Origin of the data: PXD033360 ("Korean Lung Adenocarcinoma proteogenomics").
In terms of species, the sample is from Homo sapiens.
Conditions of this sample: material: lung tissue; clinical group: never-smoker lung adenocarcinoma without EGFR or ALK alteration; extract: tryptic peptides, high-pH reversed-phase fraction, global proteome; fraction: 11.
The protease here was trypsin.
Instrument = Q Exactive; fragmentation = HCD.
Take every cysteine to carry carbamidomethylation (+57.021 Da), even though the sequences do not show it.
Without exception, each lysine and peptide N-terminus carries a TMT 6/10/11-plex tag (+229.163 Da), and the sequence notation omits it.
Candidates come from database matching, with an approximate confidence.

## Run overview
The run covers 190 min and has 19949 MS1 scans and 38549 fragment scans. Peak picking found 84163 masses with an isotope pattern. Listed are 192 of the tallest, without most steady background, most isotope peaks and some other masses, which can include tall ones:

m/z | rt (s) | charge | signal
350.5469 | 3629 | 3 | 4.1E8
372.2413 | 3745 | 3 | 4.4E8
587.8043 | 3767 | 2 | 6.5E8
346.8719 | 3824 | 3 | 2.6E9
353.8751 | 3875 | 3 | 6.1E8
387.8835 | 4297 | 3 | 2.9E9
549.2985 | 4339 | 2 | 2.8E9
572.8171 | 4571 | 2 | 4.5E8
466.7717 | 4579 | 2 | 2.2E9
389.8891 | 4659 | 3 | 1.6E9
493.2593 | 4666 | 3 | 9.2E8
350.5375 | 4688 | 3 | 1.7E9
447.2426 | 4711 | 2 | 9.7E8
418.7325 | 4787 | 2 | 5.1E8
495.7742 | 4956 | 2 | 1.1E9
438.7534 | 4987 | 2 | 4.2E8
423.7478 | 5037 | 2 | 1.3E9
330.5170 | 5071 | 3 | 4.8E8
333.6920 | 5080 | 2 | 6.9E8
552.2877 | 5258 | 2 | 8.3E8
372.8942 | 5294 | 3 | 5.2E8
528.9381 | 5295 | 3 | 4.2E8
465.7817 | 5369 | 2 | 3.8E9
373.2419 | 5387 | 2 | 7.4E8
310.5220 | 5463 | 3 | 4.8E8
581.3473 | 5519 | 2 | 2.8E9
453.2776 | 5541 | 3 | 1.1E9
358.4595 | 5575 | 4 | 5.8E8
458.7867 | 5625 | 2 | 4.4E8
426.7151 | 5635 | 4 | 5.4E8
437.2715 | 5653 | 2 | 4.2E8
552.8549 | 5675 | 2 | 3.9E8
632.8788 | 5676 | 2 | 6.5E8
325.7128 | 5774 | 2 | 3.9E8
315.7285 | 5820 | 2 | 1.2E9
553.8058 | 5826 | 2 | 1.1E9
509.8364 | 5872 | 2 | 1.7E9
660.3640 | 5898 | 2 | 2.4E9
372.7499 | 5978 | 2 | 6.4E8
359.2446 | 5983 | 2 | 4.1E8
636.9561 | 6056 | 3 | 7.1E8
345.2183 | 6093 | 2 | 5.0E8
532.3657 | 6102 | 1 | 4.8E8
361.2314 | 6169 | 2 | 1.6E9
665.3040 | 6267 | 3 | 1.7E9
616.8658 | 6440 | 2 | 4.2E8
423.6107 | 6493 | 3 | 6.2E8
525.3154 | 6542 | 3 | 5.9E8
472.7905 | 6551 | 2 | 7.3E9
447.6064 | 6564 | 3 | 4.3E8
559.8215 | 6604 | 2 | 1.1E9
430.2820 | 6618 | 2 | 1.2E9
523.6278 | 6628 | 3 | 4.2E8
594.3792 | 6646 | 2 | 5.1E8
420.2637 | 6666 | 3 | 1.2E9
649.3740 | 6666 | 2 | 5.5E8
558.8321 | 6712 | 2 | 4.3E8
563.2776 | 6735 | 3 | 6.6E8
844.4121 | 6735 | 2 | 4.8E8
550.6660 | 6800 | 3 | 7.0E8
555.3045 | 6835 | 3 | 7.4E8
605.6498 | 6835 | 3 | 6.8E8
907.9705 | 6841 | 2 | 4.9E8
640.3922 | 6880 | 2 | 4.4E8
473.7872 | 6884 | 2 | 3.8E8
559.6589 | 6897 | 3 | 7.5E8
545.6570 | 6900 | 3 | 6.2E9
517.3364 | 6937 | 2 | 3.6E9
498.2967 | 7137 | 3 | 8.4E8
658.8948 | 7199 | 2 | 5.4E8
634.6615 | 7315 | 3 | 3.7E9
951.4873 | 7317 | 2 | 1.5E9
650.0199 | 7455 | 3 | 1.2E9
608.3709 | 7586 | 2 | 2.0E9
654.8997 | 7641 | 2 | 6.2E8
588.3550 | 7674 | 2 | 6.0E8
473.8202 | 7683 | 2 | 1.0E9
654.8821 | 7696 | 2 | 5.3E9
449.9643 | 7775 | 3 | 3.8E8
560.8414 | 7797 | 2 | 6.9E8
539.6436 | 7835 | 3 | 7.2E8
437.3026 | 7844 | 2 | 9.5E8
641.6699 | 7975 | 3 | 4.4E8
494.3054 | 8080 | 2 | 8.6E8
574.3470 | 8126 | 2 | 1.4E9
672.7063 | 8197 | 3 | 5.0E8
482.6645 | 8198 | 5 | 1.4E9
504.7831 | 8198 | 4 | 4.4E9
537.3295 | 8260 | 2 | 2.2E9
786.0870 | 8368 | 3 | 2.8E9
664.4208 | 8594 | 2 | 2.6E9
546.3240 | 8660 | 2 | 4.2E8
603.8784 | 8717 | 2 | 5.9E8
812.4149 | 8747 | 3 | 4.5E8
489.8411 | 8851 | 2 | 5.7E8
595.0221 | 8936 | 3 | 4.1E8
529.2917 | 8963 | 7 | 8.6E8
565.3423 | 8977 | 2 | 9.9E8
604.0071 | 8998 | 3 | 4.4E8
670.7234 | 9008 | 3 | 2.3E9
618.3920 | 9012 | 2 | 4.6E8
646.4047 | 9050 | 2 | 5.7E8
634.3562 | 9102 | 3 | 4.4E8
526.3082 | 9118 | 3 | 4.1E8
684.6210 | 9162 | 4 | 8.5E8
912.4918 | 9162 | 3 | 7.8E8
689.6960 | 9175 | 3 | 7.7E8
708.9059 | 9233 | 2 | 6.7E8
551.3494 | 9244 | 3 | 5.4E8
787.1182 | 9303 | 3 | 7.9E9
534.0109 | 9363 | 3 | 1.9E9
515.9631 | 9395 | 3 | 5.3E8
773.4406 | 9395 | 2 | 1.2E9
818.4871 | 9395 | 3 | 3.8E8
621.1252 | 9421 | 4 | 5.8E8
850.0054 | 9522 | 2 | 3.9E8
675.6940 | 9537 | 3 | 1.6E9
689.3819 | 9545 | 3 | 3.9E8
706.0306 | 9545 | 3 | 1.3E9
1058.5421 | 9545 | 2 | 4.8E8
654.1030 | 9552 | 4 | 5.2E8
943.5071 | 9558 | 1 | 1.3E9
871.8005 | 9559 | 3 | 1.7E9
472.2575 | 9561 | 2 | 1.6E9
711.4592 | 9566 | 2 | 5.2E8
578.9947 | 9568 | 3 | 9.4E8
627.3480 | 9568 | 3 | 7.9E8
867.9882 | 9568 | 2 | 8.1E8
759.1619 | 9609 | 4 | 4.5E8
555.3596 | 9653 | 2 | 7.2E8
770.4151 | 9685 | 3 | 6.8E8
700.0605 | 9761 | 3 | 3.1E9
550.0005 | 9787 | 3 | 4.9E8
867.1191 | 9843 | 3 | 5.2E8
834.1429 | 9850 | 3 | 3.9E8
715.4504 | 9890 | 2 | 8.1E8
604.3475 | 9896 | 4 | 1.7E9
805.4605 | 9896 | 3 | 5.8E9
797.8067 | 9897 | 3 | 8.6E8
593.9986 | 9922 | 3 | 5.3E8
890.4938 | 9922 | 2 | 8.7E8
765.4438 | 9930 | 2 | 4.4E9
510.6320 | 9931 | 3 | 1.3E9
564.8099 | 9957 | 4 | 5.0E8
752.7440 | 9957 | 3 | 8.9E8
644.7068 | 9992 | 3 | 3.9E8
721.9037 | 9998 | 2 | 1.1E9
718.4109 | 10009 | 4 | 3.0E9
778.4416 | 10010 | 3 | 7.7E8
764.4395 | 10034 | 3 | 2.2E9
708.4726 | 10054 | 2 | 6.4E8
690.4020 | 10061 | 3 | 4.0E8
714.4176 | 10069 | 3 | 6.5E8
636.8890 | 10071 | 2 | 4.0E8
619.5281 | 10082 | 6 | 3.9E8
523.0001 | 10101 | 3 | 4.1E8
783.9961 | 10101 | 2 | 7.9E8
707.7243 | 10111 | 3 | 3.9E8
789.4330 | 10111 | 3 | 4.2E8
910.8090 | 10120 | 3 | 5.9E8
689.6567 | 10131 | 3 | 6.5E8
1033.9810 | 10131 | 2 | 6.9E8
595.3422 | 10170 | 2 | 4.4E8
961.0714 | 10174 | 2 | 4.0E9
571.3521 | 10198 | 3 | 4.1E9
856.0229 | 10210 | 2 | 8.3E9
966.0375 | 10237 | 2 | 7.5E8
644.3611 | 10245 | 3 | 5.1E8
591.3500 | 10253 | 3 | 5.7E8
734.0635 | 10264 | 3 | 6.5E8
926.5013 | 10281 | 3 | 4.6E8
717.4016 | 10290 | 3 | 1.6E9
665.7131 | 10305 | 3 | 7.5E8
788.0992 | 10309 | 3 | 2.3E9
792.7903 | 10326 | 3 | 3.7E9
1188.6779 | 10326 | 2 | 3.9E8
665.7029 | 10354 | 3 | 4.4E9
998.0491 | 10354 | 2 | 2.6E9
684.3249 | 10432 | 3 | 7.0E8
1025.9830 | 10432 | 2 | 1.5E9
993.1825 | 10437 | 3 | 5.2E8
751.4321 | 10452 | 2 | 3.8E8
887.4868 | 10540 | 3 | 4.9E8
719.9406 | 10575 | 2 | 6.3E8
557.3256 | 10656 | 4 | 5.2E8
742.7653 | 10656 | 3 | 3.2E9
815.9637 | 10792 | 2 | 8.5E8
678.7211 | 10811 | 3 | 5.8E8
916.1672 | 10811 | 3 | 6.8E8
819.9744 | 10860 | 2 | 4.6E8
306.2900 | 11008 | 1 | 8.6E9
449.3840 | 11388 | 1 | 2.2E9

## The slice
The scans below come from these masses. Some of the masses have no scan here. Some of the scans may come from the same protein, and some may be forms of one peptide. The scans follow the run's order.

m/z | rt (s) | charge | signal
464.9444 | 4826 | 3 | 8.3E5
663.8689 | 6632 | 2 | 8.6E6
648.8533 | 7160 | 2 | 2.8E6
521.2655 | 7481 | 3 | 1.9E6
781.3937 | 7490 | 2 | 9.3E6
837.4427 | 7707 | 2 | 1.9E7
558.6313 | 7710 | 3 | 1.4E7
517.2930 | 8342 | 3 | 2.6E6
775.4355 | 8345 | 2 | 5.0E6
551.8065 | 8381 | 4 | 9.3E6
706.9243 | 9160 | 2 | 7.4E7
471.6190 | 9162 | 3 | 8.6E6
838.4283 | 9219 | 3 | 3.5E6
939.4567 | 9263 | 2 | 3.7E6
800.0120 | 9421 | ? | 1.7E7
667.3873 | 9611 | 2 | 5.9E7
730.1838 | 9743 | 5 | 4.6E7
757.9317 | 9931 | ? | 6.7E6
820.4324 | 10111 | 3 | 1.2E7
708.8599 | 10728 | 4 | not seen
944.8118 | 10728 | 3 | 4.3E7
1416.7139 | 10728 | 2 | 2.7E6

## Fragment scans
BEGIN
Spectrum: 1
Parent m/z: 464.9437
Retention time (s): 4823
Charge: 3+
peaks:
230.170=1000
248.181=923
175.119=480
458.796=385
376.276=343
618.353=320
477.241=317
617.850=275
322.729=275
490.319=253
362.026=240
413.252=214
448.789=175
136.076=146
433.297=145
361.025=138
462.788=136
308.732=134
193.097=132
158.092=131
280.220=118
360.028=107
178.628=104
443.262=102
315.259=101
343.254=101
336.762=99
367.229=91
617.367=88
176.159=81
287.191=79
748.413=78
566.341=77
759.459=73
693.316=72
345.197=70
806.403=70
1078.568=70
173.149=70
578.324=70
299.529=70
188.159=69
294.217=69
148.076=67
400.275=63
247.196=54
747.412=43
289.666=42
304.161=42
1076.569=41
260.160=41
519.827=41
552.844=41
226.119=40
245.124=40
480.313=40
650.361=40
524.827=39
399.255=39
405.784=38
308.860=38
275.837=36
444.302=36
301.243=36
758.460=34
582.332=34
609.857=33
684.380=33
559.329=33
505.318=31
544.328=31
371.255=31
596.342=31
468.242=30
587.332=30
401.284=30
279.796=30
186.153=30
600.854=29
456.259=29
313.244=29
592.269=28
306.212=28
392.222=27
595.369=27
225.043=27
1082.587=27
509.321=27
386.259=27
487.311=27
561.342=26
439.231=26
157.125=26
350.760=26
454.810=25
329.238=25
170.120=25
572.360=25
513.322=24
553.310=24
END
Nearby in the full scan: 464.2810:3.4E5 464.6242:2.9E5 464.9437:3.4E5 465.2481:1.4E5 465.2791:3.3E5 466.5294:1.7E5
Interpretation: KITDTNSR [confident, 99%]
Source protein: E3 ubiquitin-protein ligase UBR4 (UBR4, Q5T4S7)
Fragment matches: 175.119 (y1); 477.241 (y4); 592.269 (y5); 693.316 (y6); 806.403 (y7); 294.217 (b1^2+); 350.760 (b2^2+); 401.284 (b3^2+); 458.796 (b4^2+); 509.321 (b5^2+); 566.341 (b6^2+); 609.857 (b7^2+); 158.092 (y1-NH3); 245.124 (y2-NH3); 600.854 (b7-H2O^2+); 230.170 (tag ion)
Likely also present: GKPPPPPSR (3+), giving 456.259 (y4); 553.310 (y5); 650.361 (y6); 747.412 (y7)

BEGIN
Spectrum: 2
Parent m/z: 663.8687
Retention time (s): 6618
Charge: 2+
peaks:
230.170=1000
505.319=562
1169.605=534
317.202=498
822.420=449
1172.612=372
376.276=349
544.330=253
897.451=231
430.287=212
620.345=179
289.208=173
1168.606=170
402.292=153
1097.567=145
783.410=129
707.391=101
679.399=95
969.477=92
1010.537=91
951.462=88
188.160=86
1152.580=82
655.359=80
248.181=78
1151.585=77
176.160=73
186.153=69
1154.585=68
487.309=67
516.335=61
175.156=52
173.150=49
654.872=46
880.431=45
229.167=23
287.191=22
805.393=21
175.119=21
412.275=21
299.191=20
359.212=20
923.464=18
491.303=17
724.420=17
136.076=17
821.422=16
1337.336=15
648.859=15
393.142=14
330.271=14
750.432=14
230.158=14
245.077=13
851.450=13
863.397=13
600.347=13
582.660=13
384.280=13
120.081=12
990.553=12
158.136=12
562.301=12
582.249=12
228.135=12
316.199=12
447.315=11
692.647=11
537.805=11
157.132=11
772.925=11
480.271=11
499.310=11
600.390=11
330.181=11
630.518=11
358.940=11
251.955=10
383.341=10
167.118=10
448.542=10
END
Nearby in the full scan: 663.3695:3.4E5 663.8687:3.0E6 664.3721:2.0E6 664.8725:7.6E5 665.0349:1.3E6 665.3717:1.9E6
Interpretation: SINYDEK [confident, 99%]
Source protein: E3 ubiquitin-protein ligase UBR4 (UBR4, Q5T4S7)
Fragment matches: 376.276 (y1); 505.319 (y2); 620.345 (y3); 783.410 (y4); 897.451 (y5); 1010.537 (y6); 317.202 (b1); 430.287 (b2); 544.330 (b3); 707.391 (b4); 822.420 (b5); 951.462 (b6); 487.309 (y2-H2O); 880.431 (y5-NH3); 412.275 (b2-H2O); 805.393 (b5-NH3); 289.208 (a1); 402.292 (a2); 516.335 (a3); 679.399 (a4); 923.464 (a6); 655.359 (p-NH3^2+); 228.135 (int IN); 245.077 (int DE); 393.142 (int NYD); 136.076 (immonium Y); 230.170 (tag ion)

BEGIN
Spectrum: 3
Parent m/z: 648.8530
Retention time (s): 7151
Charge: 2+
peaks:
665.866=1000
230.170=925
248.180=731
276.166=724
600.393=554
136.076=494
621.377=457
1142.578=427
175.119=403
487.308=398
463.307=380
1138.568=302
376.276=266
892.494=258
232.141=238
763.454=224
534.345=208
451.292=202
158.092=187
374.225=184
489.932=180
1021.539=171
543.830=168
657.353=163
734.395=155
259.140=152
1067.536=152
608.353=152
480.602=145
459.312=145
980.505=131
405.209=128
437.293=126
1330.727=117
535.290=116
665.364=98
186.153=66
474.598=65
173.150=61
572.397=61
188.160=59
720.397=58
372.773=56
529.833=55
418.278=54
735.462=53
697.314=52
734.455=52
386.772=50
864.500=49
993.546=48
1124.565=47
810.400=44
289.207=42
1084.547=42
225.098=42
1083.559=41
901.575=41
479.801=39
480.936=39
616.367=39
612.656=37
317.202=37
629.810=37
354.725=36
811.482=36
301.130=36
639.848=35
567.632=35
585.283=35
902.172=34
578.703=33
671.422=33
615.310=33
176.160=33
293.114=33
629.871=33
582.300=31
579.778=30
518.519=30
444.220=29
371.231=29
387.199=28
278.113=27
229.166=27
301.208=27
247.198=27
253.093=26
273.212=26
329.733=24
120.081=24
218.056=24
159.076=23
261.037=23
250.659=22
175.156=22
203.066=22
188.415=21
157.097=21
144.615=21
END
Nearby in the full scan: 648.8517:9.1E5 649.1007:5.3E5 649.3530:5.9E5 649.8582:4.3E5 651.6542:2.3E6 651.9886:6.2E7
Interpretation: SGLIYEETR [confident, 99%]
Source protein: Histone H4 (H4C1, P62805)
Fragment matches: 175.119 (y1); 276.166 (y2); 405.209 (y3); 697.314 (y5); 810.400 (y6); 980.505 (y8); 317.202 (b1); 374.225 (b2); 487.308 (b3); 600.393 (b4); 763.454 (b5); 892.494 (b6); 1021.539 (b7); 158.092 (y1-NH3); 259.140 (y2-NH3); 387.199 (y3-H2O); 289.207 (a1); 459.312 (a3); 572.397 (a4); 735.462 (a5); 864.500 (a6); 993.546 (a7); 639.848 (p-H2O^2+); 136.076 (immonium Y); 230.170 (tag ion)

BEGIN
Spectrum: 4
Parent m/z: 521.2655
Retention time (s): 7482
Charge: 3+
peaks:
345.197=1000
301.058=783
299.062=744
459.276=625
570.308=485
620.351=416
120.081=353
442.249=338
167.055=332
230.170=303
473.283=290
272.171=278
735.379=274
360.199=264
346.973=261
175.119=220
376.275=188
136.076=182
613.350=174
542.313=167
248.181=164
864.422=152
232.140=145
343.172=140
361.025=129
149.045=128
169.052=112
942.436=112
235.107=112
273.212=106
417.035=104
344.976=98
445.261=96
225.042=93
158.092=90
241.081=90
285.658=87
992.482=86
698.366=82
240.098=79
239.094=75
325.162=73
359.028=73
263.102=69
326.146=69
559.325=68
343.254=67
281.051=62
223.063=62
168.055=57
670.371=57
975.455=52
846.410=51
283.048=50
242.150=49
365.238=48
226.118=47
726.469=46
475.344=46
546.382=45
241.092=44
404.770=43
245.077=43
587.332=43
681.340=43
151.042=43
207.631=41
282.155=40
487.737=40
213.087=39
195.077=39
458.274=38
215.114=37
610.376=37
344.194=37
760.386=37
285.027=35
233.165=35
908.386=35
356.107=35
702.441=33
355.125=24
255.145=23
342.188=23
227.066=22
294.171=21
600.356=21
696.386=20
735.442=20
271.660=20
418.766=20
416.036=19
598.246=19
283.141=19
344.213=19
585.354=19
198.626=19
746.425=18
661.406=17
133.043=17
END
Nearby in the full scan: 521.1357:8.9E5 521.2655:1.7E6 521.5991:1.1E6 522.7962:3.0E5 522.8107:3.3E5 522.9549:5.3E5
Interpretation: DPQQEDFLQGR [confident, 99%]
Source protein: E3 ubiquitin-protein ligase UBR4 (UBR4, Q5T4S7)
Fragment matches: 175.119 (y1); 232.140 (y2); 360.199 (y3); 473.283 (y4); 620.351 (y5); 735.379 (y6); 864.422 (y7); 992.482 (y8); 345.197 (b1); 442.249 (b2); 570.308 (b3); 698.366 (b4); 942.436 (b6); 158.092 (y1-NH3); 215.114 (y2-NH3); 342.188 (y3-H2O); 343.172 (y3-NH3); 846.410 (y7-H2O); 975.455 (y8-NH3); 487.737 (y8-H2O^2+); 681.340 (b4-NH3); 542.313 (a3); 670.371 (a4); 598.246 (int PQQED); 120.081 (immonium F); 230.170 (tag ion)

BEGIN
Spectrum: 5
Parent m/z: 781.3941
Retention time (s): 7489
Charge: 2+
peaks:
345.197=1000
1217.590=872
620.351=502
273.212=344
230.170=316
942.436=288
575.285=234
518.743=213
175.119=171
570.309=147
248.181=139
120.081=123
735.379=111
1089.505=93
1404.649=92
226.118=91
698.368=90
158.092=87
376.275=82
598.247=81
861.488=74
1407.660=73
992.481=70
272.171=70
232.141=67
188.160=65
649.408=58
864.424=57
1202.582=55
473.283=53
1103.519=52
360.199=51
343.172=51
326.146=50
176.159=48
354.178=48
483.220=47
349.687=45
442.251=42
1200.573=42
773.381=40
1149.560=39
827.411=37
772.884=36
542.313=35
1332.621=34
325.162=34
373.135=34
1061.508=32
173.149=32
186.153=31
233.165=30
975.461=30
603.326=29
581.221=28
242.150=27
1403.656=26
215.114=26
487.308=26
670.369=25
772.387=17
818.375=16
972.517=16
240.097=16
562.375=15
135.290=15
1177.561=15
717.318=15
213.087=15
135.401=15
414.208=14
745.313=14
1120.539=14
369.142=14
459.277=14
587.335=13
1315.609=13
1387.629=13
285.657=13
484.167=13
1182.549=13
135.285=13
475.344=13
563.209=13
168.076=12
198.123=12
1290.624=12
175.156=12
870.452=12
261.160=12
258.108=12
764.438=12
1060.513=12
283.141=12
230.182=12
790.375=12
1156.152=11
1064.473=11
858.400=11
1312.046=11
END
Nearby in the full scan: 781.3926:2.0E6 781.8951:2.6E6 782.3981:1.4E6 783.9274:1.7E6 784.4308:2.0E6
The same neutral mass as scan 4, in a different charge state and at about the same time. Shared peaks include that scan's y1, y2, y3, y4, y5, y6, y7 and y8.
Interpretation: DPQQEDFLQGR [confident, 99%]
Source protein: E3 ubiquitin-protein ligase UBR4 (UBR4, Q5T4S7)
Fragment matches: 175.119 (y1); 232.141 (y2); 360.199 (y3); 473.283 (y4); 620.351 (y5); 735.379 (y6); 864.424 (y7); 992.481 (y8); 1120.539 (y9); 1217.590 (y10); 345.197 (b1); 442.251 (b2); 570.309 (b3); 698.368 (b4); 827.411 (b5); 942.436 (b6); 1089.505 (b7); 1202.582 (b8); 158.092 (y1-NH3); 215.114 (y2-NH3); 343.172 (y3-NH3); 603.326 (y5-NH3); 975.461 (y8-NH3); 1103.519 (y9-NH3); 1200.573 (y10-NH3); 542.313 (a3); 670.369 (a4); 1061.508 (a7); 772.387 (p-H2O^2+); 772.884 (p-NH3^2+); 198.123 (int PQ-CO); 226.118 (int PQ); 233.165 (int FL-CO); 240.097 (int QE-H2O); 242.150 (int LQ); 258.108 (int QE); 261.160 (int FL); 354.178 (int PQQ); 373.135 (int QED); 483.220 (int PQQE); 598.247 (int PQQED); 745.313 (int PQQEDF); 120.081 (immonium F); 230.170 (tag ion); 773.381 (p-NH3^2+ isotope)

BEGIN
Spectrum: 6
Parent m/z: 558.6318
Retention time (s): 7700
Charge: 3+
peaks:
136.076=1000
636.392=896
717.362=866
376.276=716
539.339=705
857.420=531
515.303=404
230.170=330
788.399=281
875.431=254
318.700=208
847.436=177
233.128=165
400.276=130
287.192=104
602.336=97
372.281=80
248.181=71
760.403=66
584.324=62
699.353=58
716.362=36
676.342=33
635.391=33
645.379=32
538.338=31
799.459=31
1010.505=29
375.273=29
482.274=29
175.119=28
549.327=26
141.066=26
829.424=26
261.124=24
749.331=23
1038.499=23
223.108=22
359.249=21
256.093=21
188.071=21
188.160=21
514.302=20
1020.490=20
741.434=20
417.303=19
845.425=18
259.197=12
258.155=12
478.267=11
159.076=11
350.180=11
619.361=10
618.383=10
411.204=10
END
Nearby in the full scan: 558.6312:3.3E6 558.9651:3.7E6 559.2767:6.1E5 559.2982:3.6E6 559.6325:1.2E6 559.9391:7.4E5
Interpretation: GIDSDASYPYK [confident, 99%]
Source protein: Cathepsin S (CTSS, P25774)
Fragment matches: 376.276 (y1); 539.339 (y2); 636.392 (y3); 318.700 (y3^2+); 799.459 (y4); 287.192 (b1); 400.276 (b2); 515.303 (b3); 602.336 (b4); 717.362 (b5); 788.399 (b6); 875.431 (b7); 1038.499 (b8); 359.249 (y1-NH3); 618.383 (y3-H2O); 619.361 (y3-NH3); 584.324 (b4-H2O); 699.353 (b5-H2O); 857.420 (b7-H2O); 1020.490 (b8-H2O); 259.197 (a1); 372.281 (a2); 760.403 (a6); 847.436 (a7); 1010.505 (a8); 141.066 (int AS-H2O); 159.076 (int AS); 233.128 (int YP-CO); 261.124 (int YP); 136.076 (immonium Y); 230.170 (tag ion)

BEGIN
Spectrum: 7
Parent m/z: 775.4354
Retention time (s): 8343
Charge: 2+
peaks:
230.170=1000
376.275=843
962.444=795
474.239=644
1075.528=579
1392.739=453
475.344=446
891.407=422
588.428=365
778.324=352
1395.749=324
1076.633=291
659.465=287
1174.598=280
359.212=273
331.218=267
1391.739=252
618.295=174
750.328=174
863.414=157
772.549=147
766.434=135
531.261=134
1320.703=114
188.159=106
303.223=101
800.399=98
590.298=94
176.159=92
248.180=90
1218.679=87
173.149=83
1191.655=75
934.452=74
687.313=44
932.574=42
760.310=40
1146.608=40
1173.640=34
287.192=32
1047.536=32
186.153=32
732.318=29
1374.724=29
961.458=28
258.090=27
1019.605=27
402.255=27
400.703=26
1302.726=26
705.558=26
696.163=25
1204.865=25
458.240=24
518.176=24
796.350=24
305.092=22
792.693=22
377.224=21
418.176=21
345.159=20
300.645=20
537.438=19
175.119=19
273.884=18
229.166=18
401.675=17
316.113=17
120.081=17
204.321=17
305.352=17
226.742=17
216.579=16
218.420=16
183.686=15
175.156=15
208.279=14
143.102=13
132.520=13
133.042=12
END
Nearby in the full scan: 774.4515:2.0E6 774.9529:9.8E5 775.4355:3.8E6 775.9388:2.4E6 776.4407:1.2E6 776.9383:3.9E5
Interpretation: EDGSCLALVK [confident, 99%]
Source protein: E3 ubiquitin-protein ligase UBR4 (UBR4, Q5T4S7)
Fragment matches: 376.275 (y1); 475.344 (y2); 588.428 (y3); 659.465 (y4); 772.549 (y5); 932.574 (y6); 1019.605 (y7); 1076.633 (y8); 1191.655 (y9); 359.212 (b1); 474.239 (b2); 531.261 (b3); 618.295 (b4); 778.324 (b5); 891.407 (b6); 962.444 (b7); 1075.528 (b8); 1174.598 (b9); 1173.640 (y9-H2O); 760.310 (b5-H2O); 331.218 (a1); 590.298 (a4); 750.328 (a5); 863.414 (a6); 934.452 (a7); 1047.536 (a8); 1146.608 (a9); 766.434 (p-H2O^2+); 305.092 (int GSC); 345.159 (int CLA); 418.176 (int GSCL); 458.240 (int CLAL); 133.042 (immonium C(cam)); 230.170 (tag ion)

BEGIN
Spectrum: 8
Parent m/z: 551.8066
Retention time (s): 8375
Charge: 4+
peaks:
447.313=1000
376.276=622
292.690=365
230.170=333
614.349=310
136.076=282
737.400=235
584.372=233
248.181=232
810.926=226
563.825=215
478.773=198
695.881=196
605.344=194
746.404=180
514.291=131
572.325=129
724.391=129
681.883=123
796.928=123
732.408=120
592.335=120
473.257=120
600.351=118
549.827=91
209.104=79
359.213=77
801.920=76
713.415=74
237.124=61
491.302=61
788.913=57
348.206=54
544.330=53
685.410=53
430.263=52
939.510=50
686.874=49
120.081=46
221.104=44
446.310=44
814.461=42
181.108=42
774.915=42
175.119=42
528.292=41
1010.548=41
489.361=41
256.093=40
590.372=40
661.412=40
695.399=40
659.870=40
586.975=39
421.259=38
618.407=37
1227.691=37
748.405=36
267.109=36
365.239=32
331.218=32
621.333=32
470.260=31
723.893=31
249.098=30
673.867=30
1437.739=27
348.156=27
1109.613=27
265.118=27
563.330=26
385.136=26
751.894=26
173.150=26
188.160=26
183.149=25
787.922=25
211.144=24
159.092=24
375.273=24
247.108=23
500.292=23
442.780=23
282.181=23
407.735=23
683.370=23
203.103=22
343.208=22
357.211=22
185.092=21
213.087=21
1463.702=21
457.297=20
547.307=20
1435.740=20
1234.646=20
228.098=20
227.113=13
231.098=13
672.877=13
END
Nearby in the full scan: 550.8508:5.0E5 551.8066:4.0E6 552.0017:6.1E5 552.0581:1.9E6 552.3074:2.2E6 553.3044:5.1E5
Interpretation: ENVIRDAVTYTEHAK [confident, 99%]
Source protein: Histone H4 (H4C1, P62805)
Fragment matches: 376.276 (y1); 447.313 (y2); 584.372 (y3); 292.690 (y3^2+); 713.415 (y4); 357.211 (y4^2+); 814.461 (y5); 407.735 (y5^2+); 359.213 (b1); 473.257 (b2); 572.325 (b3); 685.410 (b4); 421.259 (b5^2+); 478.773 (b6^2+); 514.291 (b7^2+); 563.825 (b8^2+); 1227.691 (b9); 614.349 (b9^2+); 695.881 (b10^2+); 746.404 (b11^2+); 810.926 (b12^2+); 695.399 (y4-H2O); 348.206 (y4-H2O^2+); 751.894 (y11-NH3^2+); 939.510 (b6-NH3); 470.260 (b6-NH3^2+); 1010.548 (b7-NH3); 1109.613 (b8-NH3); 605.344 (b9-H2O^2+); 686.874 (b10-H2O^2+); 737.400 (b11-H2O^2+); 801.920 (b12-H2O^2+); 331.218 (a1); 544.330 (a3); 547.307 (p-H2O^4+); 181.108 (int HA-CO); 203.103 (int TE-CO); 209.104 (int HA); 213.087 (int TE-H2O); 231.098 (int TE); 237.124 (int TY-CO); 247.108 (int TY-H2O); 249.098 (int EH-H2O); 265.118 (int TY); 267.109 (int EH); 136.076 (immonium Y); 230.170 (tag ion)

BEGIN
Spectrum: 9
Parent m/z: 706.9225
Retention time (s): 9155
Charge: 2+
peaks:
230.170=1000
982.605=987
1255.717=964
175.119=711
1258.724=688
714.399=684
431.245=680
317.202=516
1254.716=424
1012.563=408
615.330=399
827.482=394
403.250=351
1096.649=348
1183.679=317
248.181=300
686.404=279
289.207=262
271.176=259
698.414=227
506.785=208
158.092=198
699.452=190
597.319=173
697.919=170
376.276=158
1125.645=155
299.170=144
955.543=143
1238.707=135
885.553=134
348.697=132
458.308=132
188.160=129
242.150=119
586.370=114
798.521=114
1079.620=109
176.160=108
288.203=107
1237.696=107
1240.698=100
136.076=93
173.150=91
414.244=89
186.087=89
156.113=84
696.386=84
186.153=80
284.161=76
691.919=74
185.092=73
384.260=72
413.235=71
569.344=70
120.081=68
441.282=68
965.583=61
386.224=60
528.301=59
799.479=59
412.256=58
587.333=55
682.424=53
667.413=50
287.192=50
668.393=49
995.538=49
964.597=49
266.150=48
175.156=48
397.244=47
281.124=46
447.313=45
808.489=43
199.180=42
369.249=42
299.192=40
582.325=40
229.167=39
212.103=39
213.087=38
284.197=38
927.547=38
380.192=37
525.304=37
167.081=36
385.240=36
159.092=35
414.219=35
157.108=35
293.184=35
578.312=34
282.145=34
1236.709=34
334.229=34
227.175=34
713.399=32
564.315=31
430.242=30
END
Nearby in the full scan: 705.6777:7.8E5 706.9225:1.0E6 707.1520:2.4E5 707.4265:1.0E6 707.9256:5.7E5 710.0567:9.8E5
Interpretation: SNPSVLQGLLR [confident, 99%]
Source protein: E3 ubiquitin-protein ligase UBR4 (UBR4, Q5T4S7)
Fragment matches: 175.119 (y1); 288.203 (y2); 458.308 (y4); 586.370 (y5); 699.452 (y6); 798.521 (y7); 885.553 (y8); 982.605 (y9); 1096.649 (y10); 317.202 (b1); 431.245 (b2); 528.301 (b3); 615.330 (b4); 714.399 (b5); 827.482 (b6); 955.543 (b7); 1012.563 (b8); 1125.645 (b9); 157.108 (y1-H2O); 158.092 (y1-NH3); 271.176 (y2-NH3); 384.260 (y3-NH3); 441.282 (y4-NH3); 569.344 (y5-NH3); 682.424 (y6-NH3); 964.597 (y9-H2O); 965.583 (y9-NH3); 1079.620 (y10-NH3); 413.235 (b2-H2O); 414.219 (b2-NH3); 597.319 (b4-H2O); 696.386 (b5-H2O); 995.538 (b8-NH3); 289.207 (a1); 403.250 (a2); 587.333 (a4); 686.404 (a5); 927.547 (a7); 697.919 (p-H2O^2+); 698.414 (p-NH3^2+); 167.081 (int PS-H2O); 185.092 (int PS); 186.087 (int QG); 199.180 (int LL-CO); 212.103 (int NP); 227.175 (int LL); 242.150 (int LQ); 266.150 (int PSV-H2O); 284.161 (int PSV); 284.197 (int GLL); 299.170 (int LQG); 397.244 (int PSVL); 412.256 (int LQGL); 525.304 (int PSVLQ); 582.325 (int PSVLQG); 230.170 (tag ion)

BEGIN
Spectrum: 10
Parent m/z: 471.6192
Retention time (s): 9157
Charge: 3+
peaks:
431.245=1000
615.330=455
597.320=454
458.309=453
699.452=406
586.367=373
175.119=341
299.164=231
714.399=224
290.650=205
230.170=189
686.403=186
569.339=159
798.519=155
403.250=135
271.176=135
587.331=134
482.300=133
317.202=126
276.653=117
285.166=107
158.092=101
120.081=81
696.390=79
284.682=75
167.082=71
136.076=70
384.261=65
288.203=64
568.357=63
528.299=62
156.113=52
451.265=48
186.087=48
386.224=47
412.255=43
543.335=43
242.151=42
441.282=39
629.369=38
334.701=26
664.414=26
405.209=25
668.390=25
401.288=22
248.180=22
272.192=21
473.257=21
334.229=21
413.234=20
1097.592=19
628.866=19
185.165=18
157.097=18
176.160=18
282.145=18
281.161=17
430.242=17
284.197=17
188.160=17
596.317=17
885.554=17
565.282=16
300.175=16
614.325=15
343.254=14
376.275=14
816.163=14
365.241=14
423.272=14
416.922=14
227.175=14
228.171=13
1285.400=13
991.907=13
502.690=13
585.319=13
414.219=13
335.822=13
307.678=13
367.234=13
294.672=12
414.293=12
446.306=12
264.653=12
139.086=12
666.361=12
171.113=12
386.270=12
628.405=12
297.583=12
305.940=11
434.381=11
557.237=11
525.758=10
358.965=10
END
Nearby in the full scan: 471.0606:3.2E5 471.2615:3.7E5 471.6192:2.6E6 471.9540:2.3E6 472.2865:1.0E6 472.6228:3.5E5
The same neutral mass as scan 9, at another charge and at about the same time. Shared peaks include that scan's b5, y1, y2, y4, y5, y6, y7 and y8.
Interpretation: SNPSVLQGLLR [confident, 99%]
Source protein: E3 ubiquitin-protein ligase UBR4 (UBR4, Q5T4S7)
Fragment matches: 175.119 (y1); 288.203 (y2); 401.288 (y3); 458.309 (y4); 586.367 (y5); 699.452 (y6); 798.519 (y7); 885.554 (y8); 317.202 (b1); 431.245 (b2); 528.299 (b3); 615.330 (b4); 714.399 (b5); 158.092 (y1-NH3); 271.176 (y2-NH3); 384.261 (y3-NH3); 441.282 (y4-NH3); 569.339 (y5-NH3); 413.234 (b2-H2O); 414.219 (b2-NH3); 597.320 (b4-H2O); 696.390 (b5-H2O); 403.250 (a2); 587.331 (a4); 686.403 (a5); 171.113 (int GL); 186.087 (int QG); 227.175 (int LL); 242.151 (int LQ); 284.197 (int GLL); 412.255 (int LQGL); 230.170 (tag ion)

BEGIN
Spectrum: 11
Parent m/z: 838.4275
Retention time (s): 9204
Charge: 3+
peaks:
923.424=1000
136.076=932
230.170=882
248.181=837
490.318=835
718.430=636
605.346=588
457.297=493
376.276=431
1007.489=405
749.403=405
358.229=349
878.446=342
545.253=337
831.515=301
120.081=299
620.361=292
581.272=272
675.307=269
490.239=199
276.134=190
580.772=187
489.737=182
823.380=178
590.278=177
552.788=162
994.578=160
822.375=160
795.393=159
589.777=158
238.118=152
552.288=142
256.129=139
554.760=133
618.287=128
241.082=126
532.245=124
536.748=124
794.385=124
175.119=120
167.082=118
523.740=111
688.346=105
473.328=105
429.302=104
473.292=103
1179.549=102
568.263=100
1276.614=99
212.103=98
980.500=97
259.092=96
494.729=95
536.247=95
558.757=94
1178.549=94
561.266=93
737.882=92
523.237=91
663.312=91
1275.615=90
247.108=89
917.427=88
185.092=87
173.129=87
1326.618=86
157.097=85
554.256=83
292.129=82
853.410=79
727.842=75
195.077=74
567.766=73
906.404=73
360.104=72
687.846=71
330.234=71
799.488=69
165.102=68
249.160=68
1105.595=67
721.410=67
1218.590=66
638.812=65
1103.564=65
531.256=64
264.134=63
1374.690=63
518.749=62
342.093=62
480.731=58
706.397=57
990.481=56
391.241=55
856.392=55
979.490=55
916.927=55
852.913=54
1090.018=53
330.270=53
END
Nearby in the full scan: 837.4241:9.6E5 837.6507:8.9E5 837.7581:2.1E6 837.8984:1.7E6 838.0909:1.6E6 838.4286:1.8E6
Interpretation: GCNGGFM[Oxidation]TTAFQYIIDNK selected as M+2 [fairly confident, 85%]
Source protein: Cathepsin S (CTSS, P25774)
Fragment matches: 376.276 (y1); 490.318 (y2); 605.346 (y3); 718.430 (y4); 831.515 (y5); 994.578 (y6); 561.266 (b3); 618.287 (b4); 675.307 (b5); 822.375 (b6); 473.292 (y2-NH3); 1178.549 (b10-CH4SO); 794.385 (a6); 120.081 (immonium F); 136.076 (immonium Y); 230.170 (tag ion); 795.393 (a6 isotope); 823.380 (b6 isotope); 1179.549 (b10-CH4SO isotope)

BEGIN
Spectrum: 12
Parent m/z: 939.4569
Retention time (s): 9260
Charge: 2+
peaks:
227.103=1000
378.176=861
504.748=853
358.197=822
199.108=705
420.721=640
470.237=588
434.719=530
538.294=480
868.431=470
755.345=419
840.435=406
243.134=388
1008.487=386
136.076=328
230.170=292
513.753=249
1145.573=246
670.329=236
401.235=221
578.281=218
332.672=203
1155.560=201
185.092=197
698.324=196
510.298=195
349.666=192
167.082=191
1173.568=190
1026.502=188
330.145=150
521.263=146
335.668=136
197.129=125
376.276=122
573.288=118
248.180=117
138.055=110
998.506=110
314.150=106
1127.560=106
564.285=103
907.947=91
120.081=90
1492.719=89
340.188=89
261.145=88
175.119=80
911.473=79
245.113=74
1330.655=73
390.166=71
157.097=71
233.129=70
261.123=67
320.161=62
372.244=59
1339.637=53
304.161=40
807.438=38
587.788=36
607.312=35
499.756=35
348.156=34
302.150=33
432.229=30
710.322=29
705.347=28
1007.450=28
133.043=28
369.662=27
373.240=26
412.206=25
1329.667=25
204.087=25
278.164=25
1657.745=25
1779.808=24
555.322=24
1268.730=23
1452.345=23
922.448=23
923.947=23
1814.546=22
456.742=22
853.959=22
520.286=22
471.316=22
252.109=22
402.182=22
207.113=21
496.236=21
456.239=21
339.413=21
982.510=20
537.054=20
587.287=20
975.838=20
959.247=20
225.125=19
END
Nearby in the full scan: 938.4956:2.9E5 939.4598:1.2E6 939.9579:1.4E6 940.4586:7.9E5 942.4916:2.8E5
Interpretation: GNHCGIASFPSYPEI [confident, 99%]
Source protein: Cathepsin S (CTSS, P25774)
Fragment matches: 261.145 (y2); 358.197 (y3); 521.263 (y4); 705.347 (y6); 401.235 (b2); 538.294 (b3); 698.324 (b4); 755.345 (b5); 868.431 (b6); 470.237 (b7^2+); 1026.502 (b8); 513.753 (b8^2+); 1173.568 (b9); 587.287 (b9^2+); 243.134 (y2-H2O); 340.188 (y3-H2O); 520.286 (b3-H2O); 922.448 (b7-NH3); 1008.487 (b8-H2O); 504.748 (b8-H2O^2+); 1155.560 (b9-H2O); 578.281 (b9-H2O^2+); 1339.637 (b11-H2O); 670.329 (b11-H2O^2+); 373.240 (a2); 510.298 (a3); 840.435 (a6); 998.506 (a8); 1145.573 (a9); 157.097 (int PS-CO); 167.082 (int PS-H2O); 185.092 (int PS); 199.108 (int PE-CO); 227.103 (int PE); 233.129 (int YP-CO); 252.109 (int NH); 261.123 (int YP); 330.145 (int PSY-H2O); 348.156 (int PSY); 390.166 (int YPE); 402.182 (int CGIA); 120.081 (immonium F); 133.043 (immonium C(cam)); 136.076 (immonium Y); 230.170 (tag ion)

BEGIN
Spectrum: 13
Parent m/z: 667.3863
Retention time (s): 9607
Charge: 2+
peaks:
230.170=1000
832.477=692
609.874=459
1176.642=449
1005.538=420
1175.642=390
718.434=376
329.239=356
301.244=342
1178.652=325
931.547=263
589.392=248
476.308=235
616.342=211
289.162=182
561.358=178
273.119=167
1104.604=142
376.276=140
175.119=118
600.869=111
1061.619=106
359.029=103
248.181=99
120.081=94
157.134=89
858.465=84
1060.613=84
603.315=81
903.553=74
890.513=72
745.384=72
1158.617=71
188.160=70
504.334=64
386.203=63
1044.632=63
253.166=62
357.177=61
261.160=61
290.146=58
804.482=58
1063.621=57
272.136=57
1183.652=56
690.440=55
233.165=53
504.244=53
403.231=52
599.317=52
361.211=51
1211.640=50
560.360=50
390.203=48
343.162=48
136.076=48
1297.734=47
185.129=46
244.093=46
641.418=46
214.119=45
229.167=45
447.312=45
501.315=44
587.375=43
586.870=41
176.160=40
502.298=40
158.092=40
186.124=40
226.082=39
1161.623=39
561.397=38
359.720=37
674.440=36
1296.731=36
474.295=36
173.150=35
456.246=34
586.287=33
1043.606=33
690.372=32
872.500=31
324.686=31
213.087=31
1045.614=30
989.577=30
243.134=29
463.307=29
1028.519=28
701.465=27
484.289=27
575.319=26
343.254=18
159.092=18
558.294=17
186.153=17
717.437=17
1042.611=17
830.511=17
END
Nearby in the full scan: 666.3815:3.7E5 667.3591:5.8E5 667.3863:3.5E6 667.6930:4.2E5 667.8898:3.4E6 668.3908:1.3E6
Interpretation: VFLENVIRD [confident, 99%]
Source protein: Histone H4 (H4C1, P62805)
Fragment matches: 290.146 (y2); 403.231 (y3); 502.298 (y4); 616.342 (y5); 745.384 (y6); 858.465 (y7); 1005.538 (y8); 329.239 (b1); 476.308 (b2); 589.392 (b3); 718.434 (b4); 832.477 (b5); 931.547 (b6); 1044.632 (b7); 600.869 (b8^2+); 272.136 (y2-H2O); 273.119 (y2-NH3); 386.203 (y3-NH3); 484.289 (y4-H2O); 599.317 (y5-NH3); 301.244 (a1); 561.397 (a3); 690.440 (a4); 804.482 (a5); 903.553 (a6); 343.162 (int ENV); 357.177 (int LEN); 390.203 (int FLE); 456.246 (int LENV); 504.244 (int FLEN); 120.081 (immonium F); 230.170 (tag ion)

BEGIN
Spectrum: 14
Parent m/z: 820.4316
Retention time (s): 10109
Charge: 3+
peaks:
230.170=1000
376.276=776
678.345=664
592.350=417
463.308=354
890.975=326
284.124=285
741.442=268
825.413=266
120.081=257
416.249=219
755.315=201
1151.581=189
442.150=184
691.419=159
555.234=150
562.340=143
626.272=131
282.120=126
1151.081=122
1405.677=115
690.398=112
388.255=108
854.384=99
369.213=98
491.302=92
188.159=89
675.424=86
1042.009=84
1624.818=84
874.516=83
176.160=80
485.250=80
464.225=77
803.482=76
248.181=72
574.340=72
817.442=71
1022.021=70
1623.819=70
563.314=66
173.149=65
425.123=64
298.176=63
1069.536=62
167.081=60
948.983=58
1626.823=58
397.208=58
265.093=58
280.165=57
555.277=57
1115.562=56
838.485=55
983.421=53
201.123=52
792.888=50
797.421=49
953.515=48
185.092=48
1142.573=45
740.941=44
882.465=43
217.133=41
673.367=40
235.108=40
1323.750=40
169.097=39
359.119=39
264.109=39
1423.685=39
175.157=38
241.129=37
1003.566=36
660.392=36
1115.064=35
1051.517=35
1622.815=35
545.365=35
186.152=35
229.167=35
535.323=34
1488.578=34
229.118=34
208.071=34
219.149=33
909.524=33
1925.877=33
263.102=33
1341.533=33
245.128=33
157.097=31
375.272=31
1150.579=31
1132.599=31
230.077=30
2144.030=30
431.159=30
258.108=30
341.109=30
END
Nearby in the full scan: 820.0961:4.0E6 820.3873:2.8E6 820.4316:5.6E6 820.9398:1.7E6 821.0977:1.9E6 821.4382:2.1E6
Interpretation: WFDFPFTREEALQADK selected as M+1 [confident, 99%]
Source protein: E3 ubiquitin-protein ligase UBR4 (UBR4, Q5T4S7)
Fragment matches: 376.276 (y1); 491.302 (y2); 562.340 (y3); 690.398 (y4); 803.482 (y5); 874.516 (y6); 1003.566 (y7); 1132.599 (y8); 817.442 (y12^2+); 890.975 (y13^2+); 1022.021 (y15^2+); 416.249 (b1); 563.314 (b2); 678.345 (b3); 825.413 (b4); 1069.536 (b6); 792.888 (b10^2+); 948.983 (b13^2+); 1042.009 (b15^2+); 673.367 (y4-NH3); 882.465 (y13-NH3^2+); 1051.517 (b6-H2O); 388.255 (a1); 535.323 (a2); 797.421 (a4); 120.081 (immonium F); 230.170 (tag ion)

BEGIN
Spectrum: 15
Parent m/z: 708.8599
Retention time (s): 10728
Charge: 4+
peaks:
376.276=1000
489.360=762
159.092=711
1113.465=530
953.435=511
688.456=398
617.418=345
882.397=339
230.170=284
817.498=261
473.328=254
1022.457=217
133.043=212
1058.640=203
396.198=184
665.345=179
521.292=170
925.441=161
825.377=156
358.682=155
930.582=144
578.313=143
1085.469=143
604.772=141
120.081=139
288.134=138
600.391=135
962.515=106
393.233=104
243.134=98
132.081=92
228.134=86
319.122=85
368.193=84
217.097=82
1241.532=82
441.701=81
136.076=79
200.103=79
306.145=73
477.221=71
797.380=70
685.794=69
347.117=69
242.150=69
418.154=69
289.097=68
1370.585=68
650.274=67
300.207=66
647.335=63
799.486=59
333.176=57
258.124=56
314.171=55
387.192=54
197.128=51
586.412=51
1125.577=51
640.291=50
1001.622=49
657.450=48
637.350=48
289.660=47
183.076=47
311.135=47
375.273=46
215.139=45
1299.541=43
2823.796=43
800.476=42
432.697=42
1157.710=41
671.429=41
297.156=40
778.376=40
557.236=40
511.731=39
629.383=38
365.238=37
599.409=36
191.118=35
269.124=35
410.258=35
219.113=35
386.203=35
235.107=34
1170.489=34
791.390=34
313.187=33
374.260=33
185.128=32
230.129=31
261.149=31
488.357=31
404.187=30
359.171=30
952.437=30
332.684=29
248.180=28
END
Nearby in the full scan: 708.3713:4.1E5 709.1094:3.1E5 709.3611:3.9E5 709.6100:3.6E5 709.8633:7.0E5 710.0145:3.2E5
Interpretation: YQGSCGACWAFSAVGALEAQLK [confident, 99%]
Source protein: Cathepsin S (CTSS, P25774)
Fragment matches: 376.276 (y1); 489.360 (y2); 617.418 (y3); 688.456 (y4); 817.498 (y5); 930.582 (y6); 1001.622 (y7); 1058.640 (y8); 1157.710 (y9); 393.233 (b1); 521.292 (b2); 578.313 (b3); 665.345 (b4); 825.377 (b5); 882.397 (b6); 953.435 (b7); 1113.465 (b8); 1299.541 (b9); 1370.585 (b10); 599.409 (y3-H2O); 600.391 (y3-NH3); 671.429 (y4-NH3); 799.486 (y5-H2O); 800.476 (y5-NH3); 647.335 (b4-H2O); 365.238 (a1); 637.350 (a4); 797.380 (a5); 925.441 (a7); 1085.469 (a8); 185.128 (int AL); 191.118 (int AF-CO); 200.103 (int AQ); 215.139 (int LE-CO); 217.097 (int FS-H2O); 219.113 (int AF); 228.134 (int AVG); 230.129 (int WA-CO); 235.107 (int FS); 242.150 (int QL); 243.134 (int LE); 258.124 (int WA); 288.134 (int AFS-H2O); 289.097 (int CGA); 306.145 (int AFS); 313.187 (int AQL); 314.171 (int ALE); 319.122 (int CW-CO); 347.117 (int CW); 418.154 (int ACW); 120.081 (immonium F); 133.043 (immonium C(cam)); 136.076 (immonium Y); 159.092 (immonium W); 230.170 (tag ion)

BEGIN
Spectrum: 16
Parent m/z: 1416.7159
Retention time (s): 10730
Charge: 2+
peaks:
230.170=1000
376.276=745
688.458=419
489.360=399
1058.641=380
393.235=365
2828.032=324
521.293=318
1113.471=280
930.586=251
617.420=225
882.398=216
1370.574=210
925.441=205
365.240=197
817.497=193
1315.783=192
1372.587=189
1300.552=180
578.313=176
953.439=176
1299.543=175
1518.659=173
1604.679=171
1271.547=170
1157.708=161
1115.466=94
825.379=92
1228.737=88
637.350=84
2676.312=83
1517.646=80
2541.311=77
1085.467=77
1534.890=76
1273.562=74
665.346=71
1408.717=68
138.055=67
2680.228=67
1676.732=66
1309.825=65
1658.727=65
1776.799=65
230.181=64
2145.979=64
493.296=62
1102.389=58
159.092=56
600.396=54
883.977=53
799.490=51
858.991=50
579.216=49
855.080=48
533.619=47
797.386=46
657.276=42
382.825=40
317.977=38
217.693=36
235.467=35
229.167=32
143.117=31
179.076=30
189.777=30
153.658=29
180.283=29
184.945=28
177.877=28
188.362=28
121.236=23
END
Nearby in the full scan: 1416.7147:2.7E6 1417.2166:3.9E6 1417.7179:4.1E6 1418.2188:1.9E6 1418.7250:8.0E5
The same neutral mass as scan 15, at another charge and at about the same time. Recurring here: scan 15's y1, y2, y3, y4, y5, y6, y8 and y9.
Interpretation: YQGSCGACWAFSAVGALEAQLK [confident, 99%]
Source protein: Cathepsin S (CTSS, P25774)
Fragment matches: 376.276 (y1); 489.360 (y2); 617.420 (y3); 688.458 (y4); 817.497 (y5); 930.586 (y6); 1058.641 (y8); 1157.708 (y9); 1228.737 (y10); 1315.783 (y11); 393.235 (b1); 521.293 (b2); 578.313 (b3); 665.346 (b4); 825.379 (b5); 882.398 (b6); 953.439 (b7); 1113.471 (b8); 1299.543 (b9); 1370.574 (b10); 1517.646 (b11); 1604.679 (b12); 600.396 (y3-NH3); 799.490 (y5-H2O); 365.240 (a1); 493.296 (a2); 637.350 (a4); 797.386 (a5); 925.441 (a7); 1085.467 (a8); 1271.547 (a9); 159.092 (immonium W); 230.170 (tag ion); 1300.552 (b9 isotope)

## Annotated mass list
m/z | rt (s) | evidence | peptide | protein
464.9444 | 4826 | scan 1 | KITDTNSR | UBR4
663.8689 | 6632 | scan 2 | SINYDEK | UBR4
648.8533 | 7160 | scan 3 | SGLIYEETR | H4C1
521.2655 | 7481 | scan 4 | DPQQEDFLQGR | UBR4
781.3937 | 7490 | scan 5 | DPQQEDFLQGR | UBR4
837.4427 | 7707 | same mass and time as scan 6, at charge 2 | GIDSDASYPYK | CTSS
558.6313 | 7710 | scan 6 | GIDSDASYPYK | CTSS
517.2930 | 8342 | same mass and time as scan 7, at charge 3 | EDGSCLALVK | UBR4
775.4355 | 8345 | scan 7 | EDGSCLALVK | UBR4
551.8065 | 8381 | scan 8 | ENVIRDAVTYTEHAK | H4C1
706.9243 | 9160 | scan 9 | SNPSVLQGLLR | UBR4
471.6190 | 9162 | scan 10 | SNPSVLQGLLR | UBR4
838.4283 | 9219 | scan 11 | GCNGGFM[Oxidation]TTAFQYIIDNK selected as M+2 | CTSS
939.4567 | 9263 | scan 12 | GNHCGIASFPSYPEI | CTSS
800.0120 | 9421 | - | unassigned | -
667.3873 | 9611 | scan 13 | VFLENVIRD | H4C1
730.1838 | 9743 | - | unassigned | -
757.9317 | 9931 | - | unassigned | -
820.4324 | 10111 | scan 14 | WFDFPFTREEALQADK selected as M+1 | UBR4
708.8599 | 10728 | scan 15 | YQGSCGACWAFSAVGALEAQLK | CTSS
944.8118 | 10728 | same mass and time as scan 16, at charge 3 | YQGSCGACWAFSAVGALEAQLK | CTSS
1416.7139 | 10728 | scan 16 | YQGSCGACWAFSAVGALEAQLK | CTSS

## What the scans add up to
- Scans 1, 2, 4, 5, 7, 9, 10 and 14: 6 peptides of E3 ubiquitin-protein ligase UBR4 (UBR4, Q5T4S7). These scans cover residues 1720-1729, 2384-2399, 3173-3180, 3689-3695, 4356-4366 and 4608-4618 of its 5183 residues.
- Scans 3, 8 and 13: 3 peptides of Histone H4 (H4C1, P62805). These scans cover residues 48-56 and 61-78 of its 103 residues.
- Scans 6, 11, 12, 15 and 16: 4 peptides of Cathepsin S (CTSS, P25774). These scans cover residues 132-153, 179-207 and 317-331 of its 331 residues.